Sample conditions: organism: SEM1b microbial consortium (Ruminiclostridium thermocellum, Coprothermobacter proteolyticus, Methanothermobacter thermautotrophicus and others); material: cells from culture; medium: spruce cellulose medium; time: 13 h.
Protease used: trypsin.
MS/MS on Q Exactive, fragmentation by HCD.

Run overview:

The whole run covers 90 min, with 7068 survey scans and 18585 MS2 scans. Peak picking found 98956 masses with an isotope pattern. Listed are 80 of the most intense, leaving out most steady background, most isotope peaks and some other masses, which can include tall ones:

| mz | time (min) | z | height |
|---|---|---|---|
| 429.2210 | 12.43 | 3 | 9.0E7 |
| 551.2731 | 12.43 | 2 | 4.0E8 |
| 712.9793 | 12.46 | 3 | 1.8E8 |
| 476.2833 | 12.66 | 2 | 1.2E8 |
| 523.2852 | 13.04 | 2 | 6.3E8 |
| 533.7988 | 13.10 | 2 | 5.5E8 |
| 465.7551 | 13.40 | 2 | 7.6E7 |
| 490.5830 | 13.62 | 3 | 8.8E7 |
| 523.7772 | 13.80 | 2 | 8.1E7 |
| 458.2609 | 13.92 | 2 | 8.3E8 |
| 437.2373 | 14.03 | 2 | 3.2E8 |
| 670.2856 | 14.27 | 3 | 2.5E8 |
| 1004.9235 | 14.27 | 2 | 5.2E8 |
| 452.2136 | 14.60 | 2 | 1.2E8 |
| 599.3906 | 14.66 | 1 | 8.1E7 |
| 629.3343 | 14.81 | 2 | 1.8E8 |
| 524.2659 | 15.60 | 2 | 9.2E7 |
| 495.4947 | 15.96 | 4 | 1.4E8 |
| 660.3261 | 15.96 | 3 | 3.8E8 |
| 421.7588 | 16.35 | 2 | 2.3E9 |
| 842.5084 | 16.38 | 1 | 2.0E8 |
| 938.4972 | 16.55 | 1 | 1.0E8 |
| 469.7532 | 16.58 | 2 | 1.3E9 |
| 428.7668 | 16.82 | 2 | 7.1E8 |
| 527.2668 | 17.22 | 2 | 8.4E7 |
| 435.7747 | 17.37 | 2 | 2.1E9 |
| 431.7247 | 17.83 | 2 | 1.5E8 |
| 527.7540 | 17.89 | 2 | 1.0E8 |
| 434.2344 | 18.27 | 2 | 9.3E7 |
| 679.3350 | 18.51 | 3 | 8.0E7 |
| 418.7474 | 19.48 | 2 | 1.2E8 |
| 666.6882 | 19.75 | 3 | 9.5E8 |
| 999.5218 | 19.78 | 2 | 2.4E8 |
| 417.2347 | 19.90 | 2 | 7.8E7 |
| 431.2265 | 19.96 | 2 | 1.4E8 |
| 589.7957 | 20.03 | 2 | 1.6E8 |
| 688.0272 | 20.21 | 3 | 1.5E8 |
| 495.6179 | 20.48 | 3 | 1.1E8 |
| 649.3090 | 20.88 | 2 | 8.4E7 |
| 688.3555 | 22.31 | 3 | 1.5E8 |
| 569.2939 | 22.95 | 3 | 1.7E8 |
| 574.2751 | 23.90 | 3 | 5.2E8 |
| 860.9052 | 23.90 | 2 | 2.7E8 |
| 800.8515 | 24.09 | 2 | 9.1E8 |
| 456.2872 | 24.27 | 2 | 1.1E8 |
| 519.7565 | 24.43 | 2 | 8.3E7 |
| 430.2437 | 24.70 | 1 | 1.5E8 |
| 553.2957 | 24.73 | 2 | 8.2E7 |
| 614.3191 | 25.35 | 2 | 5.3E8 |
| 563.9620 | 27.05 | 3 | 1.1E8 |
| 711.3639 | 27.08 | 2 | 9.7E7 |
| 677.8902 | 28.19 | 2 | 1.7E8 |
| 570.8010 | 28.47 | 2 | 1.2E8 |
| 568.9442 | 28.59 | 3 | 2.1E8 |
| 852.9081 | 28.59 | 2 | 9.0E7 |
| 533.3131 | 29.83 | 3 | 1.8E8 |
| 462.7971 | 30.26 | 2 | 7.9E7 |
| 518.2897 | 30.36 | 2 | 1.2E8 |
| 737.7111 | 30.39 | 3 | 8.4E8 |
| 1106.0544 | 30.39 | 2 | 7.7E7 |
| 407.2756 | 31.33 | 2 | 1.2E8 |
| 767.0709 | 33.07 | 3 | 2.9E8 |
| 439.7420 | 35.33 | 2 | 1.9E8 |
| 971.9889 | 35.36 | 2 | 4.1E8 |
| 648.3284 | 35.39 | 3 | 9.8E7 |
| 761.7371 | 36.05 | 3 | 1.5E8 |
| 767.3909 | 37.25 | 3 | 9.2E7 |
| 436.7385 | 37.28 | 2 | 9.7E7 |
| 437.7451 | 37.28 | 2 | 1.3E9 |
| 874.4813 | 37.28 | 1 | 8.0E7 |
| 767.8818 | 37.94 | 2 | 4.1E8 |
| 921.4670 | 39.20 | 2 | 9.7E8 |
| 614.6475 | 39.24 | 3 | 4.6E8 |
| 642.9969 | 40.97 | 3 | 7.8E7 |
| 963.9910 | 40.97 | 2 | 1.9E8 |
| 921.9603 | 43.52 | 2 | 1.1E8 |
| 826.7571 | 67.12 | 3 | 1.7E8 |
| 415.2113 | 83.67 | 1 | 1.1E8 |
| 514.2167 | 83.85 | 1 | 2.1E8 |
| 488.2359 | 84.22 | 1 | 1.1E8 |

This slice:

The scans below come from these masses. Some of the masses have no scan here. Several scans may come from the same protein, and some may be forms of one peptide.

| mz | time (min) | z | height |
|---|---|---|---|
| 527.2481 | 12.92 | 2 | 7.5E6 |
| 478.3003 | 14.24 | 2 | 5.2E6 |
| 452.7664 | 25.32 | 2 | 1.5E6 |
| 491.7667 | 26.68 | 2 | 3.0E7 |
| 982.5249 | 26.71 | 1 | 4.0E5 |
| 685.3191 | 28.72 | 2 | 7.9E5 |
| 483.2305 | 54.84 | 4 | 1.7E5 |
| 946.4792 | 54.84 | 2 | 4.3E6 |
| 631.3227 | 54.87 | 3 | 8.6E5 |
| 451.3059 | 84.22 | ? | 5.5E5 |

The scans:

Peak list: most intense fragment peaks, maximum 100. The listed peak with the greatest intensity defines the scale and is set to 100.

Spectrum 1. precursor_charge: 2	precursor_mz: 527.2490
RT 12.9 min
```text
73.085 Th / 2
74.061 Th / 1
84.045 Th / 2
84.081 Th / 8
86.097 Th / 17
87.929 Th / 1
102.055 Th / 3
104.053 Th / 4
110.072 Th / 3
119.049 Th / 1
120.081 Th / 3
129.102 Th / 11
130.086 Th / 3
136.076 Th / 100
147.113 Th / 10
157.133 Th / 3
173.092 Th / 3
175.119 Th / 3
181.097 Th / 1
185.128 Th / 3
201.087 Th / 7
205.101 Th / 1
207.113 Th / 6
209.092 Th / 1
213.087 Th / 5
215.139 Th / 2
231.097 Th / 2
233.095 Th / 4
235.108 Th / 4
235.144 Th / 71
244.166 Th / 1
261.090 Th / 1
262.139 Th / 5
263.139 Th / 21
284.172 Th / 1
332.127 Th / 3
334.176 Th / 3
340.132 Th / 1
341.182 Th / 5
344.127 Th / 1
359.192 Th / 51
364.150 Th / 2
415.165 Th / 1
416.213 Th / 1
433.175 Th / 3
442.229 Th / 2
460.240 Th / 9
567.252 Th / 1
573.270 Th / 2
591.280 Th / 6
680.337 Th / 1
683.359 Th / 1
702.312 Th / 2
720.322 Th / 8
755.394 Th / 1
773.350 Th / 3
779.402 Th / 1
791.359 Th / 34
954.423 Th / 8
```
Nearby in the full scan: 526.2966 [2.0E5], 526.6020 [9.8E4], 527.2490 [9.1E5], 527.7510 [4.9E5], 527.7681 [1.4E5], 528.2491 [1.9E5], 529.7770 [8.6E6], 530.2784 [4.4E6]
Top hit: VYAEMTPDK, almost certain, 99%
Matched peaks: imm. T 74.061; imm. E-H2O 84.045; imm. K-NH3 84.081; imm. E 102.055; imm. M 104.053; y1-H2O 129.102; y1-NH3 130.086; imm. Y 136.076; y1 147.113; int(AE-CO) 173.092; int(AE) 201.087; int(MT-CO) 205.101; int(YA-CO) 207.113; int(PD) 213.087; int(MT) 233.095; int(YA) 235.108; a2 235.144; int(EM) 261.090; y2 262.139; b2 263.139; int(AEM) 332.127; b3 334.176; y3-H2O 341.182; y3 359.192; int(YAE) 364.150; int(AEMT) 433.175; y4-H2O 442.229; y4 460.240; y5-H2O 573.270; y5 591.280; y6-H2O 702.312; y6 720.322; y7-H2O 773.350; y7 791.359; y8 954.423

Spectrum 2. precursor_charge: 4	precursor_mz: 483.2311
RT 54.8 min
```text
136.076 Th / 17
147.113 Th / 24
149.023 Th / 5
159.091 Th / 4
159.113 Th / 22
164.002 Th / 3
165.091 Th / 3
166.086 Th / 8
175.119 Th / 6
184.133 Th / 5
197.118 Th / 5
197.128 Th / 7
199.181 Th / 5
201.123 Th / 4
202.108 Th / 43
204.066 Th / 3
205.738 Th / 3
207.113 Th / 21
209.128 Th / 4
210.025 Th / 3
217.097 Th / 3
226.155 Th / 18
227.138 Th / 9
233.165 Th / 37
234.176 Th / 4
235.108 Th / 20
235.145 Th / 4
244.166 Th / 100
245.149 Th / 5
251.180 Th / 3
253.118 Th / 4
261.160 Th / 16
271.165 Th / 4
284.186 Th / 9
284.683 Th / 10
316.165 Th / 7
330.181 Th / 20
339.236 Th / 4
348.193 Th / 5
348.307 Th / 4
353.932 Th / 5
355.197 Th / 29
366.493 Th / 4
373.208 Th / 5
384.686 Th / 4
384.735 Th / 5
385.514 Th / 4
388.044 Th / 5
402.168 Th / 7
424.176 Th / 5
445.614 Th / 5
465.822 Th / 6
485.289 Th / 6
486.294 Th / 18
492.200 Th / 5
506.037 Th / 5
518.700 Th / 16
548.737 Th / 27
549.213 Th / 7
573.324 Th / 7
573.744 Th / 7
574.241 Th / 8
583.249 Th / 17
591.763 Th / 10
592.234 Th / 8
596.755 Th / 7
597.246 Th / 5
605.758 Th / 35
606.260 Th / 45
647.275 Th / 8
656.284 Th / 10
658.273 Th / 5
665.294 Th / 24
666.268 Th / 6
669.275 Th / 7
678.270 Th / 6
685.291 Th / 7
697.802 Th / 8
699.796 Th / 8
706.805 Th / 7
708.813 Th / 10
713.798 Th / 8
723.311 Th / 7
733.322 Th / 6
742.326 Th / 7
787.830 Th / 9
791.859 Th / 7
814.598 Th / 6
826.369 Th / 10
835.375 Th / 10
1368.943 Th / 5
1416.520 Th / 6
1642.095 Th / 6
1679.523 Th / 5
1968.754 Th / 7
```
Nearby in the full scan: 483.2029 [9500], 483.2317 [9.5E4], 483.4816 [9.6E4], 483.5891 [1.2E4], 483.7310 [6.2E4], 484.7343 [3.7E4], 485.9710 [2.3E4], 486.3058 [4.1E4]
Top hit: IFSVATFYENFSLEPK plus a calcium ion in place of two protons (+37.947 Da), site not determined, highly likely, 90%
Matched peaks: imm. Y 136.076; y1 147.113; y2-H2O 226.155; y2-NH3 227.138; a2 233.165; y2 244.166; b2 261.160; b3-H2O 330.181; b3 348.193; y3-H2O 355.197; y3 373.208; y4 486.294; y5 573.324; y9-H2O 2+ 573.744; y9-NH3 2+ 574.241; y10-H2O 2+ 647.275; y10 2+ 656.284; y11-H2O 2+ 697.802; y11 2+ 706.805; y12-H2O 2+ 733.322; y12 2+ 742.326; y13 2+ 791.859; y14-H2O 2+ 826.369; y14 2+ 835.375

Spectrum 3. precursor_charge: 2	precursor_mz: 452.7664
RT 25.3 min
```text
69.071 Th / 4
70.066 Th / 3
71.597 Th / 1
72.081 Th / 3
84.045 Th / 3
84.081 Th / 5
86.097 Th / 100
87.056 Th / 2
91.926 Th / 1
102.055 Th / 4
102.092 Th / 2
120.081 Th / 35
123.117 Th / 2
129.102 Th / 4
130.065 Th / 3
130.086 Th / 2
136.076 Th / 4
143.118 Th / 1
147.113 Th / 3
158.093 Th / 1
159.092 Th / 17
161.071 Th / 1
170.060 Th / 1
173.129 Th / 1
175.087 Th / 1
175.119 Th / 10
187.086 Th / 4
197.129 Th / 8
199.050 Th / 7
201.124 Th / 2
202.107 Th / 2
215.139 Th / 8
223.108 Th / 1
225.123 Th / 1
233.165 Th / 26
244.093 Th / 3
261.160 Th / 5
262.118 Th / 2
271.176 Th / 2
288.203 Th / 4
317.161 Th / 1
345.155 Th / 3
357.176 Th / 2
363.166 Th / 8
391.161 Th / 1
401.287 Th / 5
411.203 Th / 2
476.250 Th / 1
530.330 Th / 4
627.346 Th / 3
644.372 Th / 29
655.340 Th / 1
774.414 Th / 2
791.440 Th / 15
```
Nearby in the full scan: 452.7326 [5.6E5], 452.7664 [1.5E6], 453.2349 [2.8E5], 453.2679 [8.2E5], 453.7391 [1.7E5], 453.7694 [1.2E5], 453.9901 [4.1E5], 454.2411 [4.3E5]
Top hit: IFNEILR, almost certain, 98%
Matched peaks: imm. E-H2O 84.045; imm. L/I 86.097; imm. N 87.056; imm. E 102.055; imm. F 120.081; y1-NH3 158.093; y1 175.119; a2 233.165; int(NE) 244.093; b2 261.160; int(FN) 262.118; y2-NH3 271.176; y2 288.203; int(NEI) 357.176; int(FNE) 391.161; y3 401.287; y4 530.330; y5-NH3 627.346; y5 644.372; y6-NH3 774.414; y6 791.440

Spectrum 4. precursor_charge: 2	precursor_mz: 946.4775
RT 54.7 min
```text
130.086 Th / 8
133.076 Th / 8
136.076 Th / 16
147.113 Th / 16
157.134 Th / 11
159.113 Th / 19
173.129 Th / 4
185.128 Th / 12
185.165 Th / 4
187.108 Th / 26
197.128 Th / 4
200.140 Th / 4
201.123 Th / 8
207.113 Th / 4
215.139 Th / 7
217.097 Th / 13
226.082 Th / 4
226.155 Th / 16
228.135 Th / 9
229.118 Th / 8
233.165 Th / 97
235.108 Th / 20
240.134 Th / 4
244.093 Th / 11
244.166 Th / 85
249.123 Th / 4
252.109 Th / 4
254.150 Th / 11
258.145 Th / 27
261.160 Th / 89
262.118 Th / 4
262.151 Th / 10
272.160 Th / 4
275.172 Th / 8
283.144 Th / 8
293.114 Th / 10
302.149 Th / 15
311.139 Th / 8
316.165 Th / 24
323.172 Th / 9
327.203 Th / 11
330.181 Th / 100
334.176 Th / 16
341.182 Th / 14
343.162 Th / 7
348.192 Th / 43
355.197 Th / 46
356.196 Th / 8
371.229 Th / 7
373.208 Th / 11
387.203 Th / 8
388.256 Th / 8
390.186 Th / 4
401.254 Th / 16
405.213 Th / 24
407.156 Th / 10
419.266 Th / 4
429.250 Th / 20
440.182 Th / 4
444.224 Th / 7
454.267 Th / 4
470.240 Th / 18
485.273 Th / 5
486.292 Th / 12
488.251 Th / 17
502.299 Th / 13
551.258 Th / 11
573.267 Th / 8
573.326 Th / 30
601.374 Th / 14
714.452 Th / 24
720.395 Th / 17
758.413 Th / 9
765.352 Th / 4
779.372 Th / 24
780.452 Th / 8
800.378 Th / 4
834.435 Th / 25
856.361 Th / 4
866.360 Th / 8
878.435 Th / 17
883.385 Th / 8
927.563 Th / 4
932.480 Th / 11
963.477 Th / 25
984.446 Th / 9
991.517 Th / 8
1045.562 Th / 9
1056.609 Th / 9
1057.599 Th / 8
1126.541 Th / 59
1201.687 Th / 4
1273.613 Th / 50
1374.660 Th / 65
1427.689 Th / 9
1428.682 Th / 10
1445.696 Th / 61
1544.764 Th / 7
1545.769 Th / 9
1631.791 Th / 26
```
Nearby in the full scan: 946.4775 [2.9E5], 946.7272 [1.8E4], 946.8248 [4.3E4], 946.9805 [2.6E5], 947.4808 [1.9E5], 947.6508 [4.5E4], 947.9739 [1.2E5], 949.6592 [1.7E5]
Against scan 2, this peptide measures about 37.95 Da lighter. Recurring here: that scan's b2, b3, y1, y2, y3, y4 and y5.
Top hit: IFSVATFYENFSLEPK, almost certain, 99%
Matched peaks: y1-NH3 130.086; imm. Y 136.076; y1 147.113; int(SV-CO) 159.113; int(SL-CO) 173.129; int(SV) 187.108; int(SL) 201.123; int(FS-CO) 207.113; int(FS-H2O) 217.097; int(EN-H2O) 226.082; y2-H2O 226.155; a2 233.165; int(FS) 235.108; int(SVA-H2O) 240.134; int(EN) 244.093; y2 244.166; int(TF) 249.123; int(VAT-H2O) 254.150; int(SVA) 258.145; b2 261.160; int(NF) 262.118; int(VAT) 272.160; int(FY-CO) 283.144; int(YE) 293.114; int(FY) 311.139; int(FSV-H2O) 316.165; b3-H2O 330.181; int(FSV) 334.176; b3 348.192; y3-H2O 355.197; y3 373.208; int(FSVA) 405.213; int(YEN) 407.156; b4-H2O 429.250; int(FYE) 440.182; y4 486.292; y5 573.326; y6 720.395; y7 834.435; y8 963.477; y9 1126.541; y10 1273.613; y11 1374.660; y12-H2O 1427.689; y12-H2O iso1 1428.682; y12 1445.696; y13 1544.764; y13 iso1 1545.769; y14 1631.791

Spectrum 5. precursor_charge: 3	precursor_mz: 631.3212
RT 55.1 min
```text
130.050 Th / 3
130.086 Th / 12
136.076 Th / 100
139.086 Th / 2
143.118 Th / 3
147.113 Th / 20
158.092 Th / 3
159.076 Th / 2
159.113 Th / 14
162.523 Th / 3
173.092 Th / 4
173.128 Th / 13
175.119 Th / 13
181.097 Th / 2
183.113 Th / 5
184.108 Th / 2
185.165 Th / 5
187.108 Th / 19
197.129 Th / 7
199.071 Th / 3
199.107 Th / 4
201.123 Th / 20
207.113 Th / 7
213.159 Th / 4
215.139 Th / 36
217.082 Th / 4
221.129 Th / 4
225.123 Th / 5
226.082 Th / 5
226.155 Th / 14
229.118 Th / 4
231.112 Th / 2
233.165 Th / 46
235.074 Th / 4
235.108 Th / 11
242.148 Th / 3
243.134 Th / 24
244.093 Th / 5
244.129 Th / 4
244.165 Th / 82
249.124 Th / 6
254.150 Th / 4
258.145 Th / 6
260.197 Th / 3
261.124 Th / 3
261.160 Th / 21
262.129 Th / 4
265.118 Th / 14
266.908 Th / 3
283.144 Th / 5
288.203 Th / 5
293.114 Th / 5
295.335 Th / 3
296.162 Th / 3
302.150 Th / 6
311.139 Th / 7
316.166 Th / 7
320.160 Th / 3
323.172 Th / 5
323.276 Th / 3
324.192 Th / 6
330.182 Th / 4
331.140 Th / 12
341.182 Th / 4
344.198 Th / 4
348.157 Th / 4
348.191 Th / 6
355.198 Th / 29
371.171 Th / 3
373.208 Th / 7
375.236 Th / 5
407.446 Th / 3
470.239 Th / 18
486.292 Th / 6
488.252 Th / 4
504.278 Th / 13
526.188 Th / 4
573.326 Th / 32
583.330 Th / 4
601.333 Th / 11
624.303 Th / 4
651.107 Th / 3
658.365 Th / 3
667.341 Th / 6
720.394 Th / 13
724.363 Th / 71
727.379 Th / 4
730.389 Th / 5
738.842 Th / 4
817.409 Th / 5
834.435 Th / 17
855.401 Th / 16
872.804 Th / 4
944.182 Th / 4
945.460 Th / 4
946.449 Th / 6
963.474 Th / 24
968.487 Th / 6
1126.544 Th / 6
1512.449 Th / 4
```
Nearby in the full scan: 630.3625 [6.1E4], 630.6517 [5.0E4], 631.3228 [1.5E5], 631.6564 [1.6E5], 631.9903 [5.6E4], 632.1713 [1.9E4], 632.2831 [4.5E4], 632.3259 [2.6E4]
The same neutral mass as scan 4, at another charge and at about the same time. The peaks in common include scan 4's y2, y3, y4, y5, y6, y7, y8 and y9.
Top hit: IFSVATFYENFSLEPK, almost certain, 99%
Matched peaks: y1-NH3 130.086; imm. Y 136.076; y1 147.113; int(AT) 173.092; int(SL-CO) 173.128; int(SL-H2O) 183.113; y3 2+ 187.108; int(SL) 201.123; int(FS-CO) 207.113; int(LE-CO) 215.139; int(TF-CO) 221.129; int(LE-H2O) 225.123; int(EN-H2O) 226.082; y2-H2O 226.155; int(TF-H2O) 231.112; a2 233.165; int(FS) 235.108; int(LE) 243.134; int(EN) 244.093; y2 244.165; int(TF) 249.124; int(SVA) 258.145; b2 261.160; int(YE-CO) 265.118; int(FY-CO) 283.144; int(YE) 293.114; int(ATF-H2O) 302.150; int(FY) 311.139; int(ATF) 320.160; b3-H2O 330.182; b3 348.191; y3-H2O 355.198; y3 373.208; y4 486.292; y5 573.326; b6-H2O 601.333; y6 720.394; y7-NH3 817.409; y7 834.435; y8-H2O 945.460; y8-NH3 946.449; y8 963.474; y9 1126.544

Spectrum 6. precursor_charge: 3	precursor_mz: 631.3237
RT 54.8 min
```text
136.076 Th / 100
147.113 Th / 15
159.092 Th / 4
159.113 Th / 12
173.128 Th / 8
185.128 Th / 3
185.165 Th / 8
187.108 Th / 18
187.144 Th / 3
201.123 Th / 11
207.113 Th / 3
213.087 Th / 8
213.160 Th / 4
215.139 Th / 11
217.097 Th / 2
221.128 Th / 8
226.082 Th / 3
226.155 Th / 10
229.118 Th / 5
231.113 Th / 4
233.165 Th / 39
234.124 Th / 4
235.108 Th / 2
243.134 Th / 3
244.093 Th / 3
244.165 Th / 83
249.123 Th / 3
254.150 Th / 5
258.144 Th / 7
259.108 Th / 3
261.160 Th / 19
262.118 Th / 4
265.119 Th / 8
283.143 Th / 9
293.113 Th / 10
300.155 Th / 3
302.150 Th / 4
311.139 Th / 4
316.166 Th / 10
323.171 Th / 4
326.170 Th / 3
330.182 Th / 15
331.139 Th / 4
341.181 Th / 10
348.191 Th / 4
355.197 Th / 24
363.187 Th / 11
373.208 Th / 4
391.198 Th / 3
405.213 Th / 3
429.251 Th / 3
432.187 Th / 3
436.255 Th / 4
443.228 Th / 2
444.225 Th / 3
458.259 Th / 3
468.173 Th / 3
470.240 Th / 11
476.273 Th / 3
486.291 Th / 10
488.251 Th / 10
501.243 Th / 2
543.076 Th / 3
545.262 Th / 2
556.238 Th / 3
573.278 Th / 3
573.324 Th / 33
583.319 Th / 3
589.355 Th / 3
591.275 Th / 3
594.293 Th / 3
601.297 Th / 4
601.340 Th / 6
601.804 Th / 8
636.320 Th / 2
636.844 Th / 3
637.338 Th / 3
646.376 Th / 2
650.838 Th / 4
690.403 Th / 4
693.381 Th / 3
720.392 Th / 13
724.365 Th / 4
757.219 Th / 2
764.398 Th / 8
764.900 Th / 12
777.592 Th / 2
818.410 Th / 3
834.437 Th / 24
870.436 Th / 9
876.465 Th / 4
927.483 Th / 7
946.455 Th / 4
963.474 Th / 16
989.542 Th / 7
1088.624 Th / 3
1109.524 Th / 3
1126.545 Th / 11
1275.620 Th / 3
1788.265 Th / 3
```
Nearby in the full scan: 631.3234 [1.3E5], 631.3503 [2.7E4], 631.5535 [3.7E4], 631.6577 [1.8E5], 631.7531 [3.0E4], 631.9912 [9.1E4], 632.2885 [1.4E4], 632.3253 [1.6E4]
The same precursor as scan 5 and at about the same time. The peaks in common include scan 5's y3, y3 2+, y4, y5, y6, y7, y8 and y9.
Top hit: IFSVATFYENFSLEPK, almost certain, 99%
Matched peaks: imm. Y 136.076; y1 147.113; int(SL-CO) 173.128; y3 2+ 187.108; int(SL) 201.123; int(FS-CO) 207.113; int(LE-CO) 215.139; int(FS-H2O) 217.097; int(TF-CO) 221.128; int(EN-H2O) 226.082; y2-H2O 226.155; int(TF-H2O) 231.113; a2 233.165; int(NF-CO) 234.124; int(FS) 235.108; int(LE) 243.134; int(EN) 244.093; y2 244.165; int(TF) 249.123; int(SVA) 258.144; b2 261.160; int(NF) 262.118; int(YE-CO) 265.119; int(FY-CO) 283.143; int(YE) 293.113; int(FY) 311.139; b3-H2O 330.182; b3 348.191; y3-H2O 355.197; y3 373.208; int(FSVA) 405.213; b4-H2O 429.251; y4 486.291; y5 573.324; b6-H2O 601.340; y6 720.392; y7 834.437; y8-NH3 946.455; y8 963.474; y9 1126.545

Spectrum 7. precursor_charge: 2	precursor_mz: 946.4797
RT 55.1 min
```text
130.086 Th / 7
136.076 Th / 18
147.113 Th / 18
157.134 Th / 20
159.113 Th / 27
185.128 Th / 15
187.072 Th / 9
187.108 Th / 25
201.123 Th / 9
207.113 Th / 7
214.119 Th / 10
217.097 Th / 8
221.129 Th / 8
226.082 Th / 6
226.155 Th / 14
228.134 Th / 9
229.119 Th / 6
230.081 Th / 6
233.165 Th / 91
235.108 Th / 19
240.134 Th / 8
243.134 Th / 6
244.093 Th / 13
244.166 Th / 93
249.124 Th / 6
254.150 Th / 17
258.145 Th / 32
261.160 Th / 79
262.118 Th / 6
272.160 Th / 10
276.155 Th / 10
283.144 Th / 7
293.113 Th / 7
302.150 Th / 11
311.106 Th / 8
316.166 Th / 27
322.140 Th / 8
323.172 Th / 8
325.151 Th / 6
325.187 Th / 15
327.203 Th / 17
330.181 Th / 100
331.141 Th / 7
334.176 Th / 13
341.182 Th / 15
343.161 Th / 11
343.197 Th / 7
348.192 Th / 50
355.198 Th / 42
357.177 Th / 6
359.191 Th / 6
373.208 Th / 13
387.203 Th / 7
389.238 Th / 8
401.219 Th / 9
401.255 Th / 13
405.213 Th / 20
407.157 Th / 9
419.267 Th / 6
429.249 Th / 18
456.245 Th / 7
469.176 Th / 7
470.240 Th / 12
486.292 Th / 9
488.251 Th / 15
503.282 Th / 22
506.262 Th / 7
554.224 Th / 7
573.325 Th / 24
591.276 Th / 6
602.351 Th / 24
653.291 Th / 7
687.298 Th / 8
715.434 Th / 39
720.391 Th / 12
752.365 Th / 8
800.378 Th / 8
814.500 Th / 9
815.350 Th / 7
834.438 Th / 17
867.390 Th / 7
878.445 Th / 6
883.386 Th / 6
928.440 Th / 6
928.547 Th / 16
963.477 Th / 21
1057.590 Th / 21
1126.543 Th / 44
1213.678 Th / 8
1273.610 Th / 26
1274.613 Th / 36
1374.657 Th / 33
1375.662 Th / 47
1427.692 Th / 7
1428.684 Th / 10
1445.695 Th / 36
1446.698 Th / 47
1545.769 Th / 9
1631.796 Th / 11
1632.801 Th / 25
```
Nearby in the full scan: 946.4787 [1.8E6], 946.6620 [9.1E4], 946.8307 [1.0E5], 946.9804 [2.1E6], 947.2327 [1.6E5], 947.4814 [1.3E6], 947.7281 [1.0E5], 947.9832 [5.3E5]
The same neutral mass as scan 5, at another charge and at about the same time. Shared peaks include that scan's y2, y3, y4, y5, y6, y7, y8 and y9.
Top hit: IFSVATFYENFSLEPK, almost certain, 99%
Matched peaks: y1-NH3 130.086; imm. Y 136.076; y1 147.113; int(SV-CO) 159.113; int(SV) 187.108; int(SL) 201.123; int(FS-CO) 207.113; int(FS-H2O) 217.097; int(TF-CO) 221.129; int(EN-H2O) 226.082; y2-H2O 226.155; a2 233.165; int(FS) 235.108; int(SVA-H2O) 240.134; int(LE) 243.134; int(EN) 244.093; y2 244.166; int(TF) 249.124; int(VAT-H2O) 254.150; int(SVA) 258.145; b2 261.160; int(NF) 262.118; int(VAT) 272.160; int(YE) 293.113; int(FSV-H2O) 316.166; b3-H2O 330.181; int(FSV) 334.176; b3 348.192; y3-H2O 355.198; int(SVAT) 359.191; y3 373.208; int(FSVA) 405.213; int(YEN) 407.157; b4-H2O 429.249; y4 486.292; int(FYEN) 554.224; y5 573.325; y6 720.391; y7 834.438; y8 963.477; y9 1126.543; y10 1273.610; y10 iso1 1274.613; y11 1374.657; y11 iso1 1375.662; y12-H2O 1427.692; y12-H2O iso1 1428.684; y12 1445.695; y12 iso1 1446.698; y14 1631.796

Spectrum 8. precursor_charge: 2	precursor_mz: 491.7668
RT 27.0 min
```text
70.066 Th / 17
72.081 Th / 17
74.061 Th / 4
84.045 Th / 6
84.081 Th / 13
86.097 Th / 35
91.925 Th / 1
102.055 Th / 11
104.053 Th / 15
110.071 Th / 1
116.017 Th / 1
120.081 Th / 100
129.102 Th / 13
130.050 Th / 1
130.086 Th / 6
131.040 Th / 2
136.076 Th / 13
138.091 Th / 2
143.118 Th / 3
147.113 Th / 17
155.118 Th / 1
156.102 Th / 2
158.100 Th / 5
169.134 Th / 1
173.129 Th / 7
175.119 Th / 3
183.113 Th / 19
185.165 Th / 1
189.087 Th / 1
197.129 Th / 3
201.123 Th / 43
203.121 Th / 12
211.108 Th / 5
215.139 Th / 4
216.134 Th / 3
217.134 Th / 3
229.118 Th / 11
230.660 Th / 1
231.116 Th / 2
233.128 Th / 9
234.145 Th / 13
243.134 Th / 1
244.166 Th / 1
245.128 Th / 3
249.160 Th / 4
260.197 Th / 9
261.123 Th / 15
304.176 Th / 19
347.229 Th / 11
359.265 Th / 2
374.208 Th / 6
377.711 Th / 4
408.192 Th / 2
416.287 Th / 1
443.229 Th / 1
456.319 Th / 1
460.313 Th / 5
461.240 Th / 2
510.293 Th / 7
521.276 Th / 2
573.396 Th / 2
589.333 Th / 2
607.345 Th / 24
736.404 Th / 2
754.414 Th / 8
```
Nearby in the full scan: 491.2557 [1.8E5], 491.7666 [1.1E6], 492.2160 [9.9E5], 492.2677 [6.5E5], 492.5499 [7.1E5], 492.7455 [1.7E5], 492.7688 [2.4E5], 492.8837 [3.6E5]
Top hit: EVFPYLSK, almost certain, 99%
Matched peaks: imm. P 70.066; imm. V 72.081; imm. E-H2O 84.045; imm. K-NH3 84.081; imm. L/I 86.097; a1 102.055; imm. F 120.081; y1-H2O 129.102; y1-NH3 130.086; imm. Y 136.076; y1 147.113; a2 201.123; b2-H2O 211.108; y2-H2O 216.134; int(FP-CO) 217.134; b2 229.118; int(PY-CO) 233.128; y2 234.145; int(FP) 245.128; int(PY) 261.123; y5 2+ 304.176; y3 347.229; int(PYL) 374.208; y6 2+ 377.711; int(FPY) 408.192; int(PYLS) 461.240; y4 510.293; int(FPYL) 521.276; y5-H2O 589.333; y5 607.345; y6-H2O 736.404; y6 754.414

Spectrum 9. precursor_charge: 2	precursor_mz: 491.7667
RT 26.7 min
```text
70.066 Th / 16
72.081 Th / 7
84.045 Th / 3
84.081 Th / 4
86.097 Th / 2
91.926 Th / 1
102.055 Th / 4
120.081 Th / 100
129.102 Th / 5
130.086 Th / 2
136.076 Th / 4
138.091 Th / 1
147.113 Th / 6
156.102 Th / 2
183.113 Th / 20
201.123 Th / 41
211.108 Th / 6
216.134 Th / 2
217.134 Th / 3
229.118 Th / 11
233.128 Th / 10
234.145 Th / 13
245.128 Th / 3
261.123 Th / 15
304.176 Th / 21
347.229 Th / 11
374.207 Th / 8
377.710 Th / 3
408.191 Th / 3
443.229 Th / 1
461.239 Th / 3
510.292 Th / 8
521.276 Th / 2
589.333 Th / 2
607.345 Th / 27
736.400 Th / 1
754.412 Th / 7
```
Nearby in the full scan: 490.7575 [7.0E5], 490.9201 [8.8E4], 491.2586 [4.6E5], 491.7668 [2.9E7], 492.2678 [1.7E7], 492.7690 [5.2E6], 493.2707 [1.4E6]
The same precursor as scan 8 and at about the same time. Shared peaks include scan 8's y1, y2, y3, y4, y5, y5 2+, y6 and y6 2+.
Top hit: EVFPYLSK, almost certain, 99%
Matched peaks: imm. P 70.066; imm. V 72.081; imm. E-H2O 84.045; imm. K-NH3 84.081; imm. L/I 86.097; a1 102.055; imm. F 120.081; y1-H2O 129.102; y1-NH3 130.086; imm. Y 136.076; y1 147.113; a2 201.123; b2-H2O 211.108; y2-H2O 216.134; int(FP-CO) 217.134; b2 229.118; int(PY-CO) 233.128; y2 234.145; int(FP) 245.128; int(PY) 261.123; y5 2+ 304.176; y3 347.229; int(PYL) 374.207; y6 2+ 377.710; int(FPY) 408.191; int(PYLS) 461.239; y4 510.292; int(FPYL) 521.276; y5-H2O 589.333; y5 607.345; y6-H2O 736.400; y6 754.412

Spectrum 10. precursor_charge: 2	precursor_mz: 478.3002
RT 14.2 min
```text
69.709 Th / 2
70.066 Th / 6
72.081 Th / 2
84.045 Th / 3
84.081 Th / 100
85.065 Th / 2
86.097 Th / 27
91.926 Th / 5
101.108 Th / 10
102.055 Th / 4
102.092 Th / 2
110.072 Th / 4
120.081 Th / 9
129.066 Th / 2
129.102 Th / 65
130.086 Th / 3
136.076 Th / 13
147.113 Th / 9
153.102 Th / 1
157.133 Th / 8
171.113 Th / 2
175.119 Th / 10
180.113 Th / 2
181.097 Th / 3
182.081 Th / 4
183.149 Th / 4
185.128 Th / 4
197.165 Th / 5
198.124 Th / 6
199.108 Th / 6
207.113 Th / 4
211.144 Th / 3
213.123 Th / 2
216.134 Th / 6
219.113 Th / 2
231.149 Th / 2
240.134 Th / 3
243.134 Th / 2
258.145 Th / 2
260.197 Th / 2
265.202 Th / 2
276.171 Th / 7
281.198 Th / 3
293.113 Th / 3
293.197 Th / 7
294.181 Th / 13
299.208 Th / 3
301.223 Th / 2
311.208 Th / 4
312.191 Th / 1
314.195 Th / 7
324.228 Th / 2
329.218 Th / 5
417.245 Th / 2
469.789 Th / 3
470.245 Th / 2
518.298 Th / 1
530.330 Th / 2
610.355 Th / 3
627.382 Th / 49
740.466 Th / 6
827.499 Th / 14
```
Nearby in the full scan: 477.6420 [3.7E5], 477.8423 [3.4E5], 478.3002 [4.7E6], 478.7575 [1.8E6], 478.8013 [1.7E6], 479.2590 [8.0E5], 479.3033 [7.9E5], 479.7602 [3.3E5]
Top hit: KSIPIIER, almost certain, 99%
Matched peaks: imm. P 70.066; imm. E-H2O 84.045; imm. K-NH3 84.081; imm. L/I 86.097; a1 101.108; imm. E 102.055; y1 175.119; b2-H2O 198.124; b2-NH3 199.108; b2 216.134; a3 301.223; b3-H2O 311.208; b3-NH3 312.191; y5 2+ 314.195; int(IPI) 324.228; b3 329.218; y3 417.245; precursor-NH3 2+ 469.789; y4 530.330; y5-NH3 610.355; y5 627.382; y6 740.466; y7 827.499

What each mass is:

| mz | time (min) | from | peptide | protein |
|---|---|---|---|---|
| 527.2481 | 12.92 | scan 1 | VYAEMTPDK | NADH dehydrogenase (Ubiquinone) 24 kDa subunit (A3DCI7) |
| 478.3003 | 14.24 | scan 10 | KSIPIIER | NADH dehydrogenase (Ubiquinone) 24 kDa subunit (A3DCI7) |
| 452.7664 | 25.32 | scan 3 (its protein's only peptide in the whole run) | IFNEILR | Uncharacterized protein (A3DHH5) (rests on one peptide) |
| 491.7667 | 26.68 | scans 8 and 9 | EVFPYLSK | NADH dehydrogenase (Ubiquinone) 24 kDa subunit (A3DCI7) |
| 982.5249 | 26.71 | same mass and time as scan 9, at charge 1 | EVFPYLSK | NADH dehydrogenase (Ubiquinone) 24 kDa subunit (A3DCI7) |
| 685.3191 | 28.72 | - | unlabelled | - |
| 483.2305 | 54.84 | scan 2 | IFSVATFYENFSLEPK plus a calcium ion in place of two protons (+37.947 Da), site not determined | NADH dehydrogenase (Ubiquinone) 24 kDa subunit (A3DCI7) |
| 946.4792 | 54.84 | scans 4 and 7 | IFSVATFYENFSLEPK | NADH dehydrogenase (Ubiquinone) 24 kDa subunit (A3DCI7) |
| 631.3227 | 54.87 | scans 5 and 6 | IFSVATFYENFSLEPK | NADH dehydrogenase (Ubiquinone) 24 kDa subunit (A3DCI7) |
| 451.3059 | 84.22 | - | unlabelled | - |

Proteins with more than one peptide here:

- Scans 1, 2, 4, 5, 6, 7, 8, 9 and 10: 4 peptides of NADH dehydrogenase (Ubiquinone) 24 kDa subunit (Cthe_0428, A3DCI7, Acetivibrio thermocellus). These scans cover residues 45-52, 61-76, 93-100 and 142-150 of its 165 residues.